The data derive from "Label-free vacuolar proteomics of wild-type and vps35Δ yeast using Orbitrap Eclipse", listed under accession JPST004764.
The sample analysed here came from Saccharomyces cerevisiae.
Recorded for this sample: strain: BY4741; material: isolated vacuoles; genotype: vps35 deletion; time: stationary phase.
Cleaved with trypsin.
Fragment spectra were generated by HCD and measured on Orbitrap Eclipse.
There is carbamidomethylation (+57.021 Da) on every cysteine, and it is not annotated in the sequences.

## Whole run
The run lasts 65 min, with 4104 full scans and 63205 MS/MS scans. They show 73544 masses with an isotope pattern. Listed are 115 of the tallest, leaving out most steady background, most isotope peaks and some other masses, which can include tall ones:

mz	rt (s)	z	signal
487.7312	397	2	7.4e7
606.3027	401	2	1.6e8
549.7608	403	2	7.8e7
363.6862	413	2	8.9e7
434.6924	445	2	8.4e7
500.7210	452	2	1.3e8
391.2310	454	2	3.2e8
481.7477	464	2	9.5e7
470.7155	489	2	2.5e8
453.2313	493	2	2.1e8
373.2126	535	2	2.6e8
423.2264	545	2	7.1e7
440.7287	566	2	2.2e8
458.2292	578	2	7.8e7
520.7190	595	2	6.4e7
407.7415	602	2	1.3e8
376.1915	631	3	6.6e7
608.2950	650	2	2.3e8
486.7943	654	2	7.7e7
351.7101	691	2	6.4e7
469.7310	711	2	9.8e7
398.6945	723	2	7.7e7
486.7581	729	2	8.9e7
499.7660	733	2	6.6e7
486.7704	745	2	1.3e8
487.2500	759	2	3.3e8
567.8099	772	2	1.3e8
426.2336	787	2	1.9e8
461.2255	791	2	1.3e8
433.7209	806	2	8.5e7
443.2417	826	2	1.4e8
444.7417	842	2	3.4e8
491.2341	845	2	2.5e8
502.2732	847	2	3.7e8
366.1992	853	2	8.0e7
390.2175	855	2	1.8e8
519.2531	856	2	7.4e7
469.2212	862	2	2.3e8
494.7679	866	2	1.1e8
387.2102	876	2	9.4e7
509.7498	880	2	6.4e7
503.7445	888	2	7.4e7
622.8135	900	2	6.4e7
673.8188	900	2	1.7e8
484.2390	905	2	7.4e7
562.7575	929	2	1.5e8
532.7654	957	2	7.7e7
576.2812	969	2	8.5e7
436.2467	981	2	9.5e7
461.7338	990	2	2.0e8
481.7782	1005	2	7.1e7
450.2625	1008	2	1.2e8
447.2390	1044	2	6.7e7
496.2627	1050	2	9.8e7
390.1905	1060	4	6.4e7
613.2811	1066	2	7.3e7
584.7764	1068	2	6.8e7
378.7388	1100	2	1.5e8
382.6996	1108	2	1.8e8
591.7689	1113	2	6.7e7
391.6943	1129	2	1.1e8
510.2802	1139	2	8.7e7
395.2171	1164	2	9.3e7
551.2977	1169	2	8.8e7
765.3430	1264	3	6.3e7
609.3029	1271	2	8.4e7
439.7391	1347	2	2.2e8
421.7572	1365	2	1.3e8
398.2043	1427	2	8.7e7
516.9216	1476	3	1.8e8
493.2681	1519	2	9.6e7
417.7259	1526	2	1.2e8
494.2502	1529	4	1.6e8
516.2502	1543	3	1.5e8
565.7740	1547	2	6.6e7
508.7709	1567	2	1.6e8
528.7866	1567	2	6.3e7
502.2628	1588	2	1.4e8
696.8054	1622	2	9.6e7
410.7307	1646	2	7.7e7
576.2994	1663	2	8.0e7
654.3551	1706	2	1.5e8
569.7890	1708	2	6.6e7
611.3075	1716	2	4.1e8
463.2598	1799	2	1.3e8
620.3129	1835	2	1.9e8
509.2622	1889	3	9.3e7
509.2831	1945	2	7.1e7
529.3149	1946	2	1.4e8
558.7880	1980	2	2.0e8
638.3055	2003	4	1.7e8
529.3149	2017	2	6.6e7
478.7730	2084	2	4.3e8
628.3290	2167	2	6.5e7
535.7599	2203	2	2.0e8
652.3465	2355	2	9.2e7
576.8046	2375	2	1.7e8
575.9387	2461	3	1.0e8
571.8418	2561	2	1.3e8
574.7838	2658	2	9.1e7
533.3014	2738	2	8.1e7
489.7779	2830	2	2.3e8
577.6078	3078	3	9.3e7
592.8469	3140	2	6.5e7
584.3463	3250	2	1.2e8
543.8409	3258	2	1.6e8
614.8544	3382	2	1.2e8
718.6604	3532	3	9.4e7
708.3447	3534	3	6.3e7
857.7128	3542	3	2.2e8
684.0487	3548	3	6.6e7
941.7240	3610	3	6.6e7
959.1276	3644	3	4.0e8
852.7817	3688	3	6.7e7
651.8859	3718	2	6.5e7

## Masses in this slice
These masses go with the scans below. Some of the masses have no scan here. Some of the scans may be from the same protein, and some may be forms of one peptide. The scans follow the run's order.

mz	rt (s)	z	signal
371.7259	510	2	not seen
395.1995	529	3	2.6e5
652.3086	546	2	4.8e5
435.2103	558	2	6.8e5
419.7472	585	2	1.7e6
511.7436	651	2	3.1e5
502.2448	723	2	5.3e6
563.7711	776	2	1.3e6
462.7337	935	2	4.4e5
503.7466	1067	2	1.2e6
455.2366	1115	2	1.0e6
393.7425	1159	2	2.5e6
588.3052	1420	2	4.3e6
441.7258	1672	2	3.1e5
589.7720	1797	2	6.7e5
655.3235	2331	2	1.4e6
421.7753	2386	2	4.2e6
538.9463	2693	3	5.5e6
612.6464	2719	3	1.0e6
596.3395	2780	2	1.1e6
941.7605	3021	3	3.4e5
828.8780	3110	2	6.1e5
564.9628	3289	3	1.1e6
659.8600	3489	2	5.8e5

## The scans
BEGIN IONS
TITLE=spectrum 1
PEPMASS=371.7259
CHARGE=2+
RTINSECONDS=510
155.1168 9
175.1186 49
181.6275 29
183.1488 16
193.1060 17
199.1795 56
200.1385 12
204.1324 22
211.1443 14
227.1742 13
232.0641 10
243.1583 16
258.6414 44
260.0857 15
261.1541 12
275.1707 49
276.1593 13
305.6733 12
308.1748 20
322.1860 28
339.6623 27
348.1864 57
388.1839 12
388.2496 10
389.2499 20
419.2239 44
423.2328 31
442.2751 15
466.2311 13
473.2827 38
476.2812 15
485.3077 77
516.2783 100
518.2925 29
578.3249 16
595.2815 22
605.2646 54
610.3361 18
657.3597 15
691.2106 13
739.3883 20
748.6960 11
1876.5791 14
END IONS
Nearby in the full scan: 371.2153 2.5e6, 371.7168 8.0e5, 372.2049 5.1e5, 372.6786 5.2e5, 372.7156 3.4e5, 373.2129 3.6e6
Sequence: ILPASGGK
Certainty: 99%
Other contenders: none found
Fragment assignments:
516.28: y6
348.19: y4
199.18: a2
258.64: y6 2+
419.22: y5
204.13: y2
578.32: b7-H2O
227.17: b2
261.15: y3

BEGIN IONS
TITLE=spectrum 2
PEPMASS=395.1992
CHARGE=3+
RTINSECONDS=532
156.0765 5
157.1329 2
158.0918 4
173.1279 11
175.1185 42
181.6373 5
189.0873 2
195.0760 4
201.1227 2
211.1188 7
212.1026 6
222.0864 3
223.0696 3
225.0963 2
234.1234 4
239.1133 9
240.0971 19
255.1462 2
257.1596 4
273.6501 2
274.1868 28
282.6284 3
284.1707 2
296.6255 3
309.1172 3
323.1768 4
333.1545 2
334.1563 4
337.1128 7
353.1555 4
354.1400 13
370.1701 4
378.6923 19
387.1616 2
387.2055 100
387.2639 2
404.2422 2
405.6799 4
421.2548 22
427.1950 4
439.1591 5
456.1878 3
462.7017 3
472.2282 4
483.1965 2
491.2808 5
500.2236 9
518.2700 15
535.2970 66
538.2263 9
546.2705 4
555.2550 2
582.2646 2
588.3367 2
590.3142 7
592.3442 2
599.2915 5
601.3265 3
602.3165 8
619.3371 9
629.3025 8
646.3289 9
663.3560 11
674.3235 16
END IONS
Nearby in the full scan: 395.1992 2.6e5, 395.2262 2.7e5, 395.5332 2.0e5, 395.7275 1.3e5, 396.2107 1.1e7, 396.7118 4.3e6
Sequence: HSETHFANIK
Certainty: 90%
Other contenders: none found
Fragment assignments:
354.14: b3
405.68: b7 2+
462.70: b8 2+
296.63: b5 2+
592.34: y5
225.10: b2

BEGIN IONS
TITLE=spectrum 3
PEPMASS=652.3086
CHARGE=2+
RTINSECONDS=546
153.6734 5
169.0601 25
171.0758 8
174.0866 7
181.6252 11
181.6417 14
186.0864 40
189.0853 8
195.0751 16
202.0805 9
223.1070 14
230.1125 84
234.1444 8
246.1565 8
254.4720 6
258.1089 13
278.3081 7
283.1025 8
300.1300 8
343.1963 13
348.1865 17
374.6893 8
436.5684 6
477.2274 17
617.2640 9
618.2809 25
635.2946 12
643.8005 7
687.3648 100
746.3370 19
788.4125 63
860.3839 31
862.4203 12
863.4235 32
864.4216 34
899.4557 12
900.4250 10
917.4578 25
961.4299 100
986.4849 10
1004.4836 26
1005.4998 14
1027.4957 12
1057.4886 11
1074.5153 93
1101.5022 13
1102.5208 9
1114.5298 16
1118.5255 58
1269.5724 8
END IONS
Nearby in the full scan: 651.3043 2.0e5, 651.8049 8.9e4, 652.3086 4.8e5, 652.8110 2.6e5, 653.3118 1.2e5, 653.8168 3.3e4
Sequence: GQNSETPIENSK
Certainty: 99%
Other contenders: none found
Fragment assignments:
687.36: y6
788.41: y7
1118.53: y10
186.09: b2
1004.48: y9
169.06: b2-NH3
917.46: y8
348.19: y3
477.23: y4
1101.50: y10-NH3
899.46: y8-H2O
900.43: y8-NH3
986.48: y9-H2O
202.08: int NS
300.13: b3
283.10: b3-NH3
234.14: y2
643.80: precursor-NH3 2+
174.09: int NS-CO
Another precursor seems to contribute: TQITNQENEAR/2 at m/z 652.31, with b2 230.11, y2 246.16, b3 343.20, y5 618.28, y6 746.34, y7 860.38, y8 961.43, y9 1074.52

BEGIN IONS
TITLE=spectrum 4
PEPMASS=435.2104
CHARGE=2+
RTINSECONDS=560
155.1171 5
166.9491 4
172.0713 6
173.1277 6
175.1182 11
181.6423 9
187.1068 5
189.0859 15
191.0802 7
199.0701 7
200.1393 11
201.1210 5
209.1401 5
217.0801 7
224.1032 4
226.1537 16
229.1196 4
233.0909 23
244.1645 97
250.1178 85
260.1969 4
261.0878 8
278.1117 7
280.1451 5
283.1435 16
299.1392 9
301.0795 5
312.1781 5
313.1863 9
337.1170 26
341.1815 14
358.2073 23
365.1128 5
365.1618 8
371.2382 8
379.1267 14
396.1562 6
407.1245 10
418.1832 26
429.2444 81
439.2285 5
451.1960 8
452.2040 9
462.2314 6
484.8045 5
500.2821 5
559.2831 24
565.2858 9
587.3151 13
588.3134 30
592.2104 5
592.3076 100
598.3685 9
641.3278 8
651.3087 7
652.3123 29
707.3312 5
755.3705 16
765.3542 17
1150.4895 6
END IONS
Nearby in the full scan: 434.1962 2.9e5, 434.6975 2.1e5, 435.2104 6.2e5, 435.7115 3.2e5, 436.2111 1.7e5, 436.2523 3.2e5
Sequence: NYYANPK
Certainty: 99%
Other contenders: none found
Fragment assignments:
592.31: y5
244.16: y2
250.12: a2
429.24: y4
358.21: y3
226.15: y2-H2O
755.37: y6
341.18: y3-NH3
261.09: b2-NH3
278.11: b2

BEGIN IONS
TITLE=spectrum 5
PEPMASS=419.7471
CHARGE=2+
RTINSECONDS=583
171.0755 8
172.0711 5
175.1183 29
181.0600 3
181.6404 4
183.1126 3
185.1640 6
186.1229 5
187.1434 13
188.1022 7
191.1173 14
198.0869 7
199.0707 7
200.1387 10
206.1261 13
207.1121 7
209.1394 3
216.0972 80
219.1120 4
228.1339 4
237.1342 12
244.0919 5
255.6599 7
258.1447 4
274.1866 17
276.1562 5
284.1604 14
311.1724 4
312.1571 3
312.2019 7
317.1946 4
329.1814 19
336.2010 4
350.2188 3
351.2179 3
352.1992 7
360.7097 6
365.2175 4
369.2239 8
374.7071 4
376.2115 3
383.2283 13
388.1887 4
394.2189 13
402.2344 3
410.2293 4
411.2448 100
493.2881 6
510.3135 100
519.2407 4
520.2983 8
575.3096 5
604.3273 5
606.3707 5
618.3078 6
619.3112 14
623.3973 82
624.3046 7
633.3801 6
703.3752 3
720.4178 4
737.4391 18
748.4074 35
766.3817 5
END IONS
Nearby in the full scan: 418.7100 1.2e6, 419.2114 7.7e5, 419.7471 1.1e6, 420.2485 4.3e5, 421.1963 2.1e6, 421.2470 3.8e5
Sequence: TNLVHVR
Certainty: 99%
Other contenders: none found
Fragment assignments:
411.24: y3
510.31: y4
623.40: y5
216.10: b2
175.12: y1
329.18: b3
737.44: y6
274.19: y2
394.22: y3-NH3
237.13: int VH
200.14: int NL-CO
369.22: y6 2+
312.20: y5 2+
188.10: a2
255.66: y4 2+
199.07: b2-NH3
198.09: b2-H2O
493.29: y4-NH3
360.71: y6-NH3 2+
606.37: y5-NH3
311.17: b3-H2O
228.13: int NL
720.42: y6-NH3
336.20: int VHV
350.22: int LVH
209.14: int VH-CO
312.16: b3-NH3

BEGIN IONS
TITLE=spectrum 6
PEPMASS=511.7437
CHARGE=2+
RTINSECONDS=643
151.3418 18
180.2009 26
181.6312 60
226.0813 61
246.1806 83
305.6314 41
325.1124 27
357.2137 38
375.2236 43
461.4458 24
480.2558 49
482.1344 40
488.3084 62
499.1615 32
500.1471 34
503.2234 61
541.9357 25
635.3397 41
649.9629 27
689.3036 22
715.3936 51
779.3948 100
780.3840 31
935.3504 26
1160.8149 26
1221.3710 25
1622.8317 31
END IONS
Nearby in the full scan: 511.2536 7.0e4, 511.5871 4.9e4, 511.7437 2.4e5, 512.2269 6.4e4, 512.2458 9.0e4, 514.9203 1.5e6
Sequence: ENGSM(+15.99)IEVK
Certainty: 99%
Other contenders: none found
Fragment assignments:
779.39: y7
246.18: y2
488.31: y4
226.08: b2-H2O
503.22: precursor-NH3 2+
715.39: y7-CH4SO
375.22: y3
635.34: y5
357.21: y3-H2O

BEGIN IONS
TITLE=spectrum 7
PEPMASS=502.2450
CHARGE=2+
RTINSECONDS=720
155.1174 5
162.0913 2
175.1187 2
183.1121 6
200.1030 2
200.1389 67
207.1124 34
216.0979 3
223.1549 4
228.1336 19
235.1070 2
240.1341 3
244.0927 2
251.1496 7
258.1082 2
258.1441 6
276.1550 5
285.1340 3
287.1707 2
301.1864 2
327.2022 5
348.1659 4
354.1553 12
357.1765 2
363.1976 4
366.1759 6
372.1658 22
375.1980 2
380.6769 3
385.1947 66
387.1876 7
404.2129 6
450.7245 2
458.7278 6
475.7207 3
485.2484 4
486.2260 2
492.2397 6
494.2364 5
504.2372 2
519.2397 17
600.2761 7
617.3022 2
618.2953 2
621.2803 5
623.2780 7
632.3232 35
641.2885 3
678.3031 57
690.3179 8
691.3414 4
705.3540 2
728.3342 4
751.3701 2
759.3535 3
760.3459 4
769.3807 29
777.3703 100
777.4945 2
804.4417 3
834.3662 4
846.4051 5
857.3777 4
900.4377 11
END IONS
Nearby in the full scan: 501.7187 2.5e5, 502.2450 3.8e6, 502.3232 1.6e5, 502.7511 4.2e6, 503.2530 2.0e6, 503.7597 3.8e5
Sequence: SFHLDQEK
Certainty: 99%
Other contenders: none found
Fragment assignments:
385.19: y6 2+
632.32: y5
207.11: a2
769.38: y6
372.17: b3
519.24: y4
354.16: b3-H2O
600.28: b5
251.15: int HL
387.19: y3-NH3
404.21: y3
366.18: int HLD
258.14: y2-H2O
458.73: y7 2+
276.16: y2
494.24: int HLDQ
728.33: b6
485.25: b4
857.38: b7
223.15: int HL-CO
285.13: int FH
216.10: int DQ-CO
235.11: b2
751.37: y6-H2O
357.18: int LDQ
258.11: int QE
244.09: int DQ
Another precursor seems to contribute: NIVGEETSR/2 at m/z 502.75, with y1 175.12, b2 228.13, b3 327.20, y3 363.20, y4 492.24, y5 621.28, y6 678.30, y7 777.37

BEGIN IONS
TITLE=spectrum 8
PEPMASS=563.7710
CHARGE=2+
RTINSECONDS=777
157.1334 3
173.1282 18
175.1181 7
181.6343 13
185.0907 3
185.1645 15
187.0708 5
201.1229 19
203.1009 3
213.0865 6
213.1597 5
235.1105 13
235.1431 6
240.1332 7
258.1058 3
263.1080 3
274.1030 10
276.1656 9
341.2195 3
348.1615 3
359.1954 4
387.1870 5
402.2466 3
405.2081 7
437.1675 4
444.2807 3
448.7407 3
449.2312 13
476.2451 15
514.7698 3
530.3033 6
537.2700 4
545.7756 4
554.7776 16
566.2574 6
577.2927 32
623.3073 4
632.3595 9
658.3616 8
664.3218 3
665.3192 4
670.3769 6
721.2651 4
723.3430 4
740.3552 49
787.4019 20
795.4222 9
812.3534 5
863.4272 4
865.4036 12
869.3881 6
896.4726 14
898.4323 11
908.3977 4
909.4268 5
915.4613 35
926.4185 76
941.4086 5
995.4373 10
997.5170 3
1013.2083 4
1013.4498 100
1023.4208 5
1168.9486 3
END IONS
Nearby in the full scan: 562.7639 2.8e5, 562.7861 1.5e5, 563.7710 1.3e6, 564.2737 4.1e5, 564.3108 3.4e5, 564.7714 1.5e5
Sequence: ISGEYTAETR
Certainty: 99%
Other contenders: none found
Fragment assignments:
1013.45: y9
926.42: y8
740.36: y6
577.29: y5
201.12: b2
173.13: a2
476.25: y4
274.10: int SGE
995.44: y9-H2O
276.17: y2
240.13: b3-H2O
175.12: y1
405.21: y3
387.19: b4
187.07: int GE
437.17: int SGEY

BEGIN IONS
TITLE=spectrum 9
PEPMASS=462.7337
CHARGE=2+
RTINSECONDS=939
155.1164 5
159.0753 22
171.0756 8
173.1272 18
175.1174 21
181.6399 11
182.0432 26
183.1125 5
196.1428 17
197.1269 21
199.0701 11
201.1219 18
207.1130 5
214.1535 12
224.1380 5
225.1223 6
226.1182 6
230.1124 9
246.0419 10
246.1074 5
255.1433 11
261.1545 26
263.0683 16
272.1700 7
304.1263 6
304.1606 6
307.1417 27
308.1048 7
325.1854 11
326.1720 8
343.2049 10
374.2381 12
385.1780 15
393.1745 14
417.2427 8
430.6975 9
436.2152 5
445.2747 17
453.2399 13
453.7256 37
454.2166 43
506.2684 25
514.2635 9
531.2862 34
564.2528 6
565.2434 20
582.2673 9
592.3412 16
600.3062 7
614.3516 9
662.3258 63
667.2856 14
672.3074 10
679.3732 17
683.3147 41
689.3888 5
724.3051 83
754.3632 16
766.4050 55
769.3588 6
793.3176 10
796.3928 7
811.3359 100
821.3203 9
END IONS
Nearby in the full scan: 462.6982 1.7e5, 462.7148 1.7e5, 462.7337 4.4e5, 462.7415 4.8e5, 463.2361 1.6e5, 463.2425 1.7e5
Sequence: QLTQFCK
Certainty: 95%
Other contenders: none found
Fragment assignments:
683.31: y5
453.73: precursor-H2O 2+
307.14: y2
565.24: y4-NH3
453.24: b4-H2O
214.15: a2
325.19: b3-H2O
582.27: y4
326.17: b3-NH3
796.39: y6
600.31: b5-H2O
225.12: b2-NH3
564.25: y4-H2O
224.14: b2-H2O

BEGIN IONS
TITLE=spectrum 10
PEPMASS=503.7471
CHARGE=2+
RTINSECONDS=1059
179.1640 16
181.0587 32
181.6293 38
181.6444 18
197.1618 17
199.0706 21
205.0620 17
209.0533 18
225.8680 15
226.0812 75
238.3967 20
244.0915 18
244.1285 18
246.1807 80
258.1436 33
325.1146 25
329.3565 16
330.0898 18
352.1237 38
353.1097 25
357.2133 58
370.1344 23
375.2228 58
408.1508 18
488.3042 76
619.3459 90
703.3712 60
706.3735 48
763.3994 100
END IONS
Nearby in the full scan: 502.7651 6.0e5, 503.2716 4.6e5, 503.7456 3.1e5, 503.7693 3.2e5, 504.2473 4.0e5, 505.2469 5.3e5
Against scan 6, the neutral mass is about 15.99 Da lighter. Shared peaks include scan 6's y2, y3 and y4. Shifted by that mass: that scan's y5 to 619.35, y7 to 763.40.
Sequence: ENGSMIEVK
Certainty: 99%
Other contenders: none found
Fragment assignments:
763.40: y7
619.35: y5
246.18: y2
488.30: y4
226.08: b2-H2O
375.22: y3
357.21: y3-H2O
706.37: y6
370.13: b4-H2O
244.09: b2

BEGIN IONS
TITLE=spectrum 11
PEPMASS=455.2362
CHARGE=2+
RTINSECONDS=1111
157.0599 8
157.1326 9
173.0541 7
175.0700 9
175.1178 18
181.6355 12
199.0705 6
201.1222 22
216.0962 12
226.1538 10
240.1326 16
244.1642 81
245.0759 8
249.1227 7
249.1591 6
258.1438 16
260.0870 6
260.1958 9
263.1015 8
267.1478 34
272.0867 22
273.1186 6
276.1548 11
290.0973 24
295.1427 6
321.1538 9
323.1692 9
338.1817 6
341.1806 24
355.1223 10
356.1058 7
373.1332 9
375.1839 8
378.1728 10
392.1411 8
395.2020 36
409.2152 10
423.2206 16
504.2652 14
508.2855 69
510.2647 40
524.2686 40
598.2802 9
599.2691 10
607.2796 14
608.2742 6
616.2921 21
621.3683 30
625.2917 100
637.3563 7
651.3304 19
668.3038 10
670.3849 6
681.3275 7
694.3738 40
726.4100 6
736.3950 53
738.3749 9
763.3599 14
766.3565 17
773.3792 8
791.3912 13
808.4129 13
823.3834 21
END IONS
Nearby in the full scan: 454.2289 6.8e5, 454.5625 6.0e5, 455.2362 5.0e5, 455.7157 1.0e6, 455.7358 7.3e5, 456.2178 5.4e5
Sequence: TNGLTFEK
Certainty: 99%
Other contenders: none found
Fragment assignments:
694.37: y6
524.27: y4
258.14: y2-H2O
423.22: y3
763.36: b7
791.39: y7-NH3
808.41: y7
216.10: b2
276.15: y2
637.36: y5
199.07: b2-NH3
273.12: b3
Another precursor seems to contribute: DGIDTAYR/2 at m/z 455.72, with b2 173.05, y1 175.12, y2 338.18, y3 409.22, y4 510.26, y5 625.29, y6 738.37

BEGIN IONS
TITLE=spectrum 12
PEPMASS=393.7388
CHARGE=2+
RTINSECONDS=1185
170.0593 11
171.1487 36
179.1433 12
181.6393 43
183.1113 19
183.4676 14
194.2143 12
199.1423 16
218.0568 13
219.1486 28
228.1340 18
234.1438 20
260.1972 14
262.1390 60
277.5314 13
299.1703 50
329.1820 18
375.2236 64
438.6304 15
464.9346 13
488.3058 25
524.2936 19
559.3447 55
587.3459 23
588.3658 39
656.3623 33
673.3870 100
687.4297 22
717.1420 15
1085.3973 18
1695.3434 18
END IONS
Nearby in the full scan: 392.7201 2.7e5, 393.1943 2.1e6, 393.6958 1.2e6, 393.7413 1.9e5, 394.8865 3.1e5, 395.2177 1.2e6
Sequence: INALLDK
Certainty: 99%
Other contenders: none found
Fragment assignments:
673.39: y6
375.22: y3
262.14: y2
559.34: y5
299.17: b3
656.36: y6-NH3
488.31: y4
228.13: b2

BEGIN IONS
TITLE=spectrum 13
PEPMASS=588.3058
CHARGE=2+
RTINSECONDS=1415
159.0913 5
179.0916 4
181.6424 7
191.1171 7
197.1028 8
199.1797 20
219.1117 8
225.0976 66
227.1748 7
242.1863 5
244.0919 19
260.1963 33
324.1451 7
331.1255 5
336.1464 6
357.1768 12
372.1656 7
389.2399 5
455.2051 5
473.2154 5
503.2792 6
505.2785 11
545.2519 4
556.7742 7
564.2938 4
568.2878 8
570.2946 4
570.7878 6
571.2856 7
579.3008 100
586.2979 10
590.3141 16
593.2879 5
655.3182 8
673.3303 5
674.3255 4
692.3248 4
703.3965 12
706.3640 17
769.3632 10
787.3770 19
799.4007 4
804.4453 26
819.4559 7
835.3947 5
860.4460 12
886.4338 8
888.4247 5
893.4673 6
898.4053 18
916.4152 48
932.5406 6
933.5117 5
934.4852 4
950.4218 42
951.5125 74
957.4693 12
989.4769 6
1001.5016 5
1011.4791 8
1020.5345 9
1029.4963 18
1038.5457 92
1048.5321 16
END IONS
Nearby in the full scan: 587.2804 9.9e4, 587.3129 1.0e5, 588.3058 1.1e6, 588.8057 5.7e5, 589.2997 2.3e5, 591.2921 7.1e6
Sequence: HSFTLSNELK
Certainty: 99%
Other contenders: none found
Fragment assignments:
579.30: precursor-H2O 2+
1038.55: y9
951.51: y8
225.10: b2
916.42: b8
260.20: y2
804.45: y7
787.38: b7
1029.50: b9
898.41: b8-H2O
590.31: y5
703.40: y6
586.30: b5
769.36: b7-H2O
1020.53: y9-H2O
197.10: a2
655.32: b6-H2O
568.29: b5-H2O
1011.48: b9-H2O
372.17: b3
503.28: y4
933.51: y8-H2O
473.22: b4
888.42: a8
389.24: y3
455.21: b4-H2O
1001.50: a9
673.33: b6
331.13: int SNE
242.19: y2-H2O
934.49: y8-NH3
Another precursor seems to contribute: DQLIISSSANK/2 at m/z 588.32, with b2 244.09, b3 357.18, y6 593.29, y8 819.46, y9 932.54

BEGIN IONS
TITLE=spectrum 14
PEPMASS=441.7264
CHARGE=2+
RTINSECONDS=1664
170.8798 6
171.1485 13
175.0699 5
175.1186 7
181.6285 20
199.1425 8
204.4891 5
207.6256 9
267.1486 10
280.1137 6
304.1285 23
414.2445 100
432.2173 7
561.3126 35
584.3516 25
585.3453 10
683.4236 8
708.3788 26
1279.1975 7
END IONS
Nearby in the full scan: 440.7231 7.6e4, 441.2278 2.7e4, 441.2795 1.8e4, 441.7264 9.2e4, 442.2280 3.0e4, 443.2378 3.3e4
Sequence: SSFFPAAR
Certainty: 99%
Other contenders: none found
Fragment assignments:
414.24: y4
561.31: y5
708.38: y6
304.13: b3-H2O
207.63: y4 2+
175.12: y1
175.07: b2

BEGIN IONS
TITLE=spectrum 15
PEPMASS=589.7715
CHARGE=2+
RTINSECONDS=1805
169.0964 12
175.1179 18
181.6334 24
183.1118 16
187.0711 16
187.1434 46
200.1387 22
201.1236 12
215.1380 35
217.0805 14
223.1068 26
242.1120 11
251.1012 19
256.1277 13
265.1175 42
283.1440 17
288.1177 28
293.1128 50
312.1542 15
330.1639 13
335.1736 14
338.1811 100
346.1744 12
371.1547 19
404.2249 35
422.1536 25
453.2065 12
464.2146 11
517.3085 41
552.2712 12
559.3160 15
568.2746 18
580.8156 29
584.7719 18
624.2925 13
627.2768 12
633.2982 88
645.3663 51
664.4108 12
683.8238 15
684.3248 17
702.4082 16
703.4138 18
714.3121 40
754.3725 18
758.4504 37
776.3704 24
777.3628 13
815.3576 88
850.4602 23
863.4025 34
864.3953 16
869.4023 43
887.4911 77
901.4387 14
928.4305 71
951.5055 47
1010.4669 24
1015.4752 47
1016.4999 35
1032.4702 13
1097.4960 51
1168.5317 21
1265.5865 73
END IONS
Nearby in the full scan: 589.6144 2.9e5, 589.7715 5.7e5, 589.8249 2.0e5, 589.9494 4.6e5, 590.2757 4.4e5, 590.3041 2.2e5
Sequence: YSITSYEGMK
Certainty: 99%
Other contenders: none found
Fragment assignments:
815.36: y7
928.43: y8
1015.48: y9
714.31: y6
223.11: a2
251.10: b2
335.17: y3
346.17: b3-H2O
627.28: y5
552.27: b5
464.21: y4
Another precursor seems to contribute: ITDATPASFSSHVDYR/3 at m/z 589.61, with y1 175.12, b2 215.14, b3 330.16, y2 338.18, y3 453.21, y6 776.37, y7 863.40, y8 1010.47, y9 1097.50, y10 1168.53, y11 1265.59

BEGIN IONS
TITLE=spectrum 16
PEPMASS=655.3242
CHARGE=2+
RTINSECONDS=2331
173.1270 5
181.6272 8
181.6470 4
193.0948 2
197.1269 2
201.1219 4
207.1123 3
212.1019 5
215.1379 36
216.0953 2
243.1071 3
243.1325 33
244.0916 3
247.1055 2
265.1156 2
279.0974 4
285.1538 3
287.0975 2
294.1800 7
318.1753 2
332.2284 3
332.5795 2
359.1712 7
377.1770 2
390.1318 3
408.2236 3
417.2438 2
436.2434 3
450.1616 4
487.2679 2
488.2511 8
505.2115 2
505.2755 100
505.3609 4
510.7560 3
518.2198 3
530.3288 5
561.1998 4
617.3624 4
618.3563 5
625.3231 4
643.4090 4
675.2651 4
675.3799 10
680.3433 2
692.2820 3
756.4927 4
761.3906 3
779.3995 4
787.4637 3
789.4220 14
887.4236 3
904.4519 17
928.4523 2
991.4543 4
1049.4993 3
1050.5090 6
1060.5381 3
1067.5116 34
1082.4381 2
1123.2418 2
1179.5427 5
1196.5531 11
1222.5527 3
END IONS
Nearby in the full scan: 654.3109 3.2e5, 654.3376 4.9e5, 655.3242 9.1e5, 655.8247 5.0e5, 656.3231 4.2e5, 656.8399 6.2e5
Sequence: IEYDNGIPNFK
Certainty: 99%
Other contenders: none found
Fragment assignments:
505.28: y4
215.14: a2
1067.51: y9
243.13: b2
904.45: y8
789.42: y7
1196.55: y10
675.38: y6
488.25: y4-NH3
359.17: int PNF
294.18: y2
618.36: y5
212.10: int PN
279.10: int YD
675.27: b6-NH3
450.16: int YDNG
692.28: b6
285.15: int NGI
1049.50: y9-H2O
887.42: y8-NH3
408.22: y3
287.10: int DNG
487.27: y4-H2O

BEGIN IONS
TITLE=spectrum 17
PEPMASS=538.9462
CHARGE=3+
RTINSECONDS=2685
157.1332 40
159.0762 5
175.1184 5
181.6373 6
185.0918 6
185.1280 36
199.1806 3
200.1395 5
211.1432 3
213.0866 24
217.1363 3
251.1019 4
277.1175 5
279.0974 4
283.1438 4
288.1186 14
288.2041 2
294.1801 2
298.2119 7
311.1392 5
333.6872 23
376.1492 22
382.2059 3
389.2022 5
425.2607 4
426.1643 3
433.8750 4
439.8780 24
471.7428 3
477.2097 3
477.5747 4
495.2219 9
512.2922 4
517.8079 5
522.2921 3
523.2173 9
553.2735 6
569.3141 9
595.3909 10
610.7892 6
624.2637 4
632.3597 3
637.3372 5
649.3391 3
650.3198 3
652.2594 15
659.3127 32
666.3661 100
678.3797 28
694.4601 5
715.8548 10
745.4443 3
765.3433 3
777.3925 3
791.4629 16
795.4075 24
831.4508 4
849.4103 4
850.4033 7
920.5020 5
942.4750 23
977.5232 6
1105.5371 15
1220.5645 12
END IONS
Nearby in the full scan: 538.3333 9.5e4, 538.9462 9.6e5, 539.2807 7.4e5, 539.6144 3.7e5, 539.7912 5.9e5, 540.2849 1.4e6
Sequence: AILPDYFEPGSHIR
Certainty: 99%
Other contenders: none found
Fragment assignments:
666.37: y6
157.13: a2
185.13: b2
659.31: y11 2+
795.41: y7
213.09: int PD
439.88: y11 3+
942.48: y8
333.69: y6 2+
376.15: int PDY
1105.54: y9
652.26: int PDYFE
1220.56: y10
715.85: y12 2+
523.22: int PDYF
569.31: y5
298.21: b3
553.27: y9 2+
610.79: y10 2+
185.09: int PD-CO
175.12: y1
389.20: y7-H2O 2+
311.14: int YF
277.12: int FE
477.57: y12 3+
425.26: y3
512.29: y4
283.14: int YF-CO
279.10: int DY
251.10: int DY-CO
777.39: y7-H2O
426.16: int DYF
649.34: y6-NH3
211.14: int LP
471.74: y8 2+
288.20: y2
Another precursor seems to contribute: TGEIGVDLFK/2 at m/z 539.79, with b2 159.08, b3 288.12, y2 294.18, y4 522.29, y6 678.38, y7 791.46, y8 920.50, y9 977.52

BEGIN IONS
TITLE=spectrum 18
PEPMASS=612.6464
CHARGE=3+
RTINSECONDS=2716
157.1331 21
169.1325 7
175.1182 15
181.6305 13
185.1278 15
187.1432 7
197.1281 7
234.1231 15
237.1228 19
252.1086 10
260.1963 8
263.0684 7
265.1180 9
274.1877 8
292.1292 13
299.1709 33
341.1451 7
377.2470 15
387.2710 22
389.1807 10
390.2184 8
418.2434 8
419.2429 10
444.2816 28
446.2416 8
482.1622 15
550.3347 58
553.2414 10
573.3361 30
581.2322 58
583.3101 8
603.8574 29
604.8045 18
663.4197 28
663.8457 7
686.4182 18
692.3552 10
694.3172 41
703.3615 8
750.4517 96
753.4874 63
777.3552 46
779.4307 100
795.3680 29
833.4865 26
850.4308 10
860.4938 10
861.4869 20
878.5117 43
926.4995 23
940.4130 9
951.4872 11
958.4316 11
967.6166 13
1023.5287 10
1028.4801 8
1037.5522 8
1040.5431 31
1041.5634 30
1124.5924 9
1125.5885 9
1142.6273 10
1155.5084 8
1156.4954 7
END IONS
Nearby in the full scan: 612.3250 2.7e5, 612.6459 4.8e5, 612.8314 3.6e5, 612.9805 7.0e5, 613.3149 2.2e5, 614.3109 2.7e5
Sequence: NHDDVITYQSLYIVR
Certainty: 99%
Other contenders: none found
Fragment assignments:
750.45: y6
581.23: b5
550.33: y4
777.36: b7-H2O
878.51: y7
694.32: b6
1041.56: y8
795.37: b7
663.42: y5
387.27: y3
861.49: y7-NH3
237.12: int TY-CO
482.16: b4
175.12: y1
292.13: int YQ
958.43: b8
553.24: a5
389.18: b7-H2O 2+
860.49: y7-H2O
1142.63: y9
252.11: b2
265.12: int TY
1125.59: y9-NH3
940.41: b8-H2O
274.19: y2
1155.51: b10-H2O
1156.50: b10-NH3

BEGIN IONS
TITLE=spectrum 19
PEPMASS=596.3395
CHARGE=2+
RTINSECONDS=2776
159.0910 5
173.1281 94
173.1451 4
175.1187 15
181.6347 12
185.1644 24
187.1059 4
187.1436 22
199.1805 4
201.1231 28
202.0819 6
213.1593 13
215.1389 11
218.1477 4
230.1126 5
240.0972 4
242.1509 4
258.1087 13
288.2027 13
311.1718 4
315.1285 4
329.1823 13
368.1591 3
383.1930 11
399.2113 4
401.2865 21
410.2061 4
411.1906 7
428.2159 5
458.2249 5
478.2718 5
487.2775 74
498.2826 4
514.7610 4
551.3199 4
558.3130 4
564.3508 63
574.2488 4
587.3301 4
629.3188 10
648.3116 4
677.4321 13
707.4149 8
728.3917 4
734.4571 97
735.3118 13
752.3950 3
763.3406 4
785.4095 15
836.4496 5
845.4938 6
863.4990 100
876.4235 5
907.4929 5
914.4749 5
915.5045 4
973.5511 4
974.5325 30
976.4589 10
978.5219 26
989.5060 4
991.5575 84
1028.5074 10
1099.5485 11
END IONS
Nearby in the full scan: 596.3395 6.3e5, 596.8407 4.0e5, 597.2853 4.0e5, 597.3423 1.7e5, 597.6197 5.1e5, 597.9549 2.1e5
Sequence: SLQEGIYLLR
Certainty: 99%
Other contenders: none found
Fragment assignments:
863.50: y7
734.46: y6
173.13: a2
991.56: y8
487.28: y8-H2O 2+
564.35: y4
974.53: y8-NH3
201.12: b2
401.29: y3
175.12: y1
288.20: y2
677.43: y5
258.11: int QE
329.18: b3
845.49: y7-H2O
458.22: b4
230.11: int QE-CO
428.22: int LQEG
973.55: y8-H2O
315.13: int QEG
587.33: precursor-H2O 2+
240.10: int QE-H2O
311.17: b3-H2O
242.15: int LQ

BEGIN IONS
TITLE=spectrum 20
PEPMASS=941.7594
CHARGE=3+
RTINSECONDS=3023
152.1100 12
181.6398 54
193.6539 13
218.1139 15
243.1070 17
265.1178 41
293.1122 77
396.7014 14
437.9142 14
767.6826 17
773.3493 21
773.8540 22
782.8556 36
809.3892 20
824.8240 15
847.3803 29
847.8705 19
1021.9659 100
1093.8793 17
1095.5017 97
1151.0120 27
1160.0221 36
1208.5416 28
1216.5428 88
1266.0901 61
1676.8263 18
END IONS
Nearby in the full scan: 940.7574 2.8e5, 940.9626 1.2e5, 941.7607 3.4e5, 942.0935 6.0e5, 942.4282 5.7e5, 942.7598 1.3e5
Sequence: YEVNQFYSVENRPESGDLEMNFR
Certainty: 90%
Other contenders: none found
Fragment assignments:
1021.97: y17 2+
1095.50: y18 2+
1216.54: y20 2+
293.11: b2
1266.09: y21 2+
265.12: a2
782.86: y13 2+
847.38: y14 2+
1151.01: y19-NH3 2+
773.85: y13-H2O 2+
809.39: y6
243.11: int NQ

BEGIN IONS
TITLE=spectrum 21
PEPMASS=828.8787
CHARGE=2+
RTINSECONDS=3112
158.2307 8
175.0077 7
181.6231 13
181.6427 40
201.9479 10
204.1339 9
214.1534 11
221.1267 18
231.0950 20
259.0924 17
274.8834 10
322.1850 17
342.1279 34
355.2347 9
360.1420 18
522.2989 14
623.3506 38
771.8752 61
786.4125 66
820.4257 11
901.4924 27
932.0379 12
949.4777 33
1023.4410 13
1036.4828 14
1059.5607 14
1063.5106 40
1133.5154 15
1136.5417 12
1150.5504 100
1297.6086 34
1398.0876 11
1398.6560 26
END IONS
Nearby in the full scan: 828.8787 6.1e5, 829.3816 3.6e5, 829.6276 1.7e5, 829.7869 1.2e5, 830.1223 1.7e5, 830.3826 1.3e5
Sequence: EETFSNYYTTVFR
Certainty: 99%
Other contenders: none found
Fragment assignments:
1150.55: y9
786.41: y6
1063.51: y8
623.35: y5
342.13: b3-H2O
1297.61: y10
949.48: y7
1398.66: y11
231.10: a2
360.14: b3
322.19: y2
259.09: b2
1133.52: y9-NH3
522.30: y4

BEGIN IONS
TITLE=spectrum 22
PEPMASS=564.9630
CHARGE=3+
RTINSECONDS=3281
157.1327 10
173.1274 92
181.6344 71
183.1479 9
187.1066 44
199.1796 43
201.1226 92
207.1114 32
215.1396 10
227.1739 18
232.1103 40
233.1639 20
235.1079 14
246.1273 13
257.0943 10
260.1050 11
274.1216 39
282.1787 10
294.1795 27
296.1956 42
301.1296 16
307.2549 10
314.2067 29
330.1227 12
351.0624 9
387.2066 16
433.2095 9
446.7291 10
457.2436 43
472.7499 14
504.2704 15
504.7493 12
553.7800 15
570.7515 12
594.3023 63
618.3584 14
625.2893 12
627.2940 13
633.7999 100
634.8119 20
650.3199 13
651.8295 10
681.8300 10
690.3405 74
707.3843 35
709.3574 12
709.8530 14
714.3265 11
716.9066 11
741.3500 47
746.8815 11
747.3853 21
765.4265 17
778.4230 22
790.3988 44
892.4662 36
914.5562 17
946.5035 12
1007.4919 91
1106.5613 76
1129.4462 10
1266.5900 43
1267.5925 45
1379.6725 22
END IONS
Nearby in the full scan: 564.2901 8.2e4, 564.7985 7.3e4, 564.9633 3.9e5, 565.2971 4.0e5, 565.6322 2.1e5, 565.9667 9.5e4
Sequence: ISILCVDNAIHYFK
Certainty: 99%
Other contenders: none found
Fragment assignments:
633.80: y10 2+
201.12: b2
173.13: a2
1007.49: y8
1106.56: y9
690.34: y11 2+
594.30: y4
1267.59: y10 M+1
790.40: y13 2+
199.18: int IL-CO
1266.59: y10
457.24: y3
296.20: b3-H2O
232.11: int CV-CO
274.12: int LC
892.47: y7
707.38: y5
314.21: b3
294.18: y2
778.42: y6
1379.67: y11
227.17: int IL
301.13: int HY
387.21: int ILC
553.78: y9 2+
246.13: int LC-CO
625.29: y10-NH3 2+
260.11: int CV
746.88: y12 2+
681.83: y11-NH3 2+

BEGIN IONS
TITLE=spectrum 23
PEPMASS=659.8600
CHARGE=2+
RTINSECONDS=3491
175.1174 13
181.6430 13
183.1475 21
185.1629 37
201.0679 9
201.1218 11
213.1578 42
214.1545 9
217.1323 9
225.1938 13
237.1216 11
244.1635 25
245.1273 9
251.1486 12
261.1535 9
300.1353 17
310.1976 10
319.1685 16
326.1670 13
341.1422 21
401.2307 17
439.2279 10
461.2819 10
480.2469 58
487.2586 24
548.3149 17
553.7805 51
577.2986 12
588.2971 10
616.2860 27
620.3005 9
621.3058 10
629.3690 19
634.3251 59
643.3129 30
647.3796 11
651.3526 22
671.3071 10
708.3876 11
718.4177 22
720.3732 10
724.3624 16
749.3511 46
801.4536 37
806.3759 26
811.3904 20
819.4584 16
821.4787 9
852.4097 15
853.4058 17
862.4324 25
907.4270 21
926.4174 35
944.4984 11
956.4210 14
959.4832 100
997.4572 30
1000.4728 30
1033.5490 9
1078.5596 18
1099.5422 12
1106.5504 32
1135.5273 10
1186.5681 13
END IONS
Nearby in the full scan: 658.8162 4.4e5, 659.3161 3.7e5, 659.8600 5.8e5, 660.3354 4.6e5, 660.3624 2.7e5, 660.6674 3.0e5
Sequence: LVFPIDFPSQR
Certainty: 99%
Other contenders: none found
Fragment assignments:
959.48: y8
634.33: y5
480.25: y8 2+
553.78: y9 2+
749.35: y6
213.16: b2
185.16: a2
1106.55: y9
862.43: y7
487.26: y4
175.12: y1
326.17: int PID

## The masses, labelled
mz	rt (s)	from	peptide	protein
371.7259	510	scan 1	ILPASGGK	SRO7
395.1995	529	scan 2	HSETHFANIK	AIM14
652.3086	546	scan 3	GQNSETPIENSK	SRO7
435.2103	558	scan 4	NYYANPK	SRO7
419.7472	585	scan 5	TNLVHVR	AIM14
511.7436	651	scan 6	ENGSM(+15.99)IEVK	AIM14
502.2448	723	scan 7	SFHLDQEK	AIM14
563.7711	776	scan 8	ISGEYTAETR	AIM14
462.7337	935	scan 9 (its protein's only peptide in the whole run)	QLTQFCK	COS4 (or a close relative) (rests on one peptide)
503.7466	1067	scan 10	ENGSMIEVK	AIM14
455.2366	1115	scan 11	TNGLTFEK	AIM14
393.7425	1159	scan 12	INALLDK	CBF2
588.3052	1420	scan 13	HSFTLSNELK	AIM14
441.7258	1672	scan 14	SSFFPAAR	SRO7
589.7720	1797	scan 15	YSITSYEGMK	SRO7
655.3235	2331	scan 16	IEYDNGIPNFK	GAB1
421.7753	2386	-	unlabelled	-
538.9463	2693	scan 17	AILPDYFEPGSHIR	AIM14
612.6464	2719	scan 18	NHDDVITYQSLYIVR	SEC24
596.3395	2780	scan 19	SLQEGIYLLR	GAB1
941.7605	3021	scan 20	YEVNQFYSVENRPESGDLEMNFR	SRO7
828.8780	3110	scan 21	EETFSNYYTTVFR	CBF2
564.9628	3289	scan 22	ISILCVDNAIHYFK	SEC24
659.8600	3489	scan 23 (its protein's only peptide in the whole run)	LVFPIDFPSQR	SPC1 (rests on one peptide)

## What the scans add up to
- Scans 1, 3, 4, 14, 15 and 20: 6 peptides of Lethal(2) giant larvae protein homolog SRO7 (SRO7, Q12038). These scans cover residues 19-30, 203-210, 376-392, 577-599 and 719-726 of its 1033 residues.
- Scans 2, 5, 6, 7, 8, 10, 11, 13 and 17: 8 peptides of Probable metalloreductase AIM14 (AIM14, P53109). These scans cover residues 13-22, 266-272, 276-289, 344-351, 423-430, 442-451, 504-512 and 515-524 of its 570 residues.
- Scans 12 and 21: 2 peptides of Centromere DNA-binding protein complex CBF3 subunit A (CBF2, P32504). These scans cover residues 335-347 and 748-754 of its 956 residues.
- Scans 16 and 19: 2 peptides of GPI transamidase component GAB1 (GAB1, P41733). These scans cover residues 45-54 and 378-388 of its 394 residues.
- Scans 18 and 22: 2 peptides of Protein transport protein SEC24 (SEC24, P40482). These scans cover residues 345-358 and 861-875 of its 926 residues.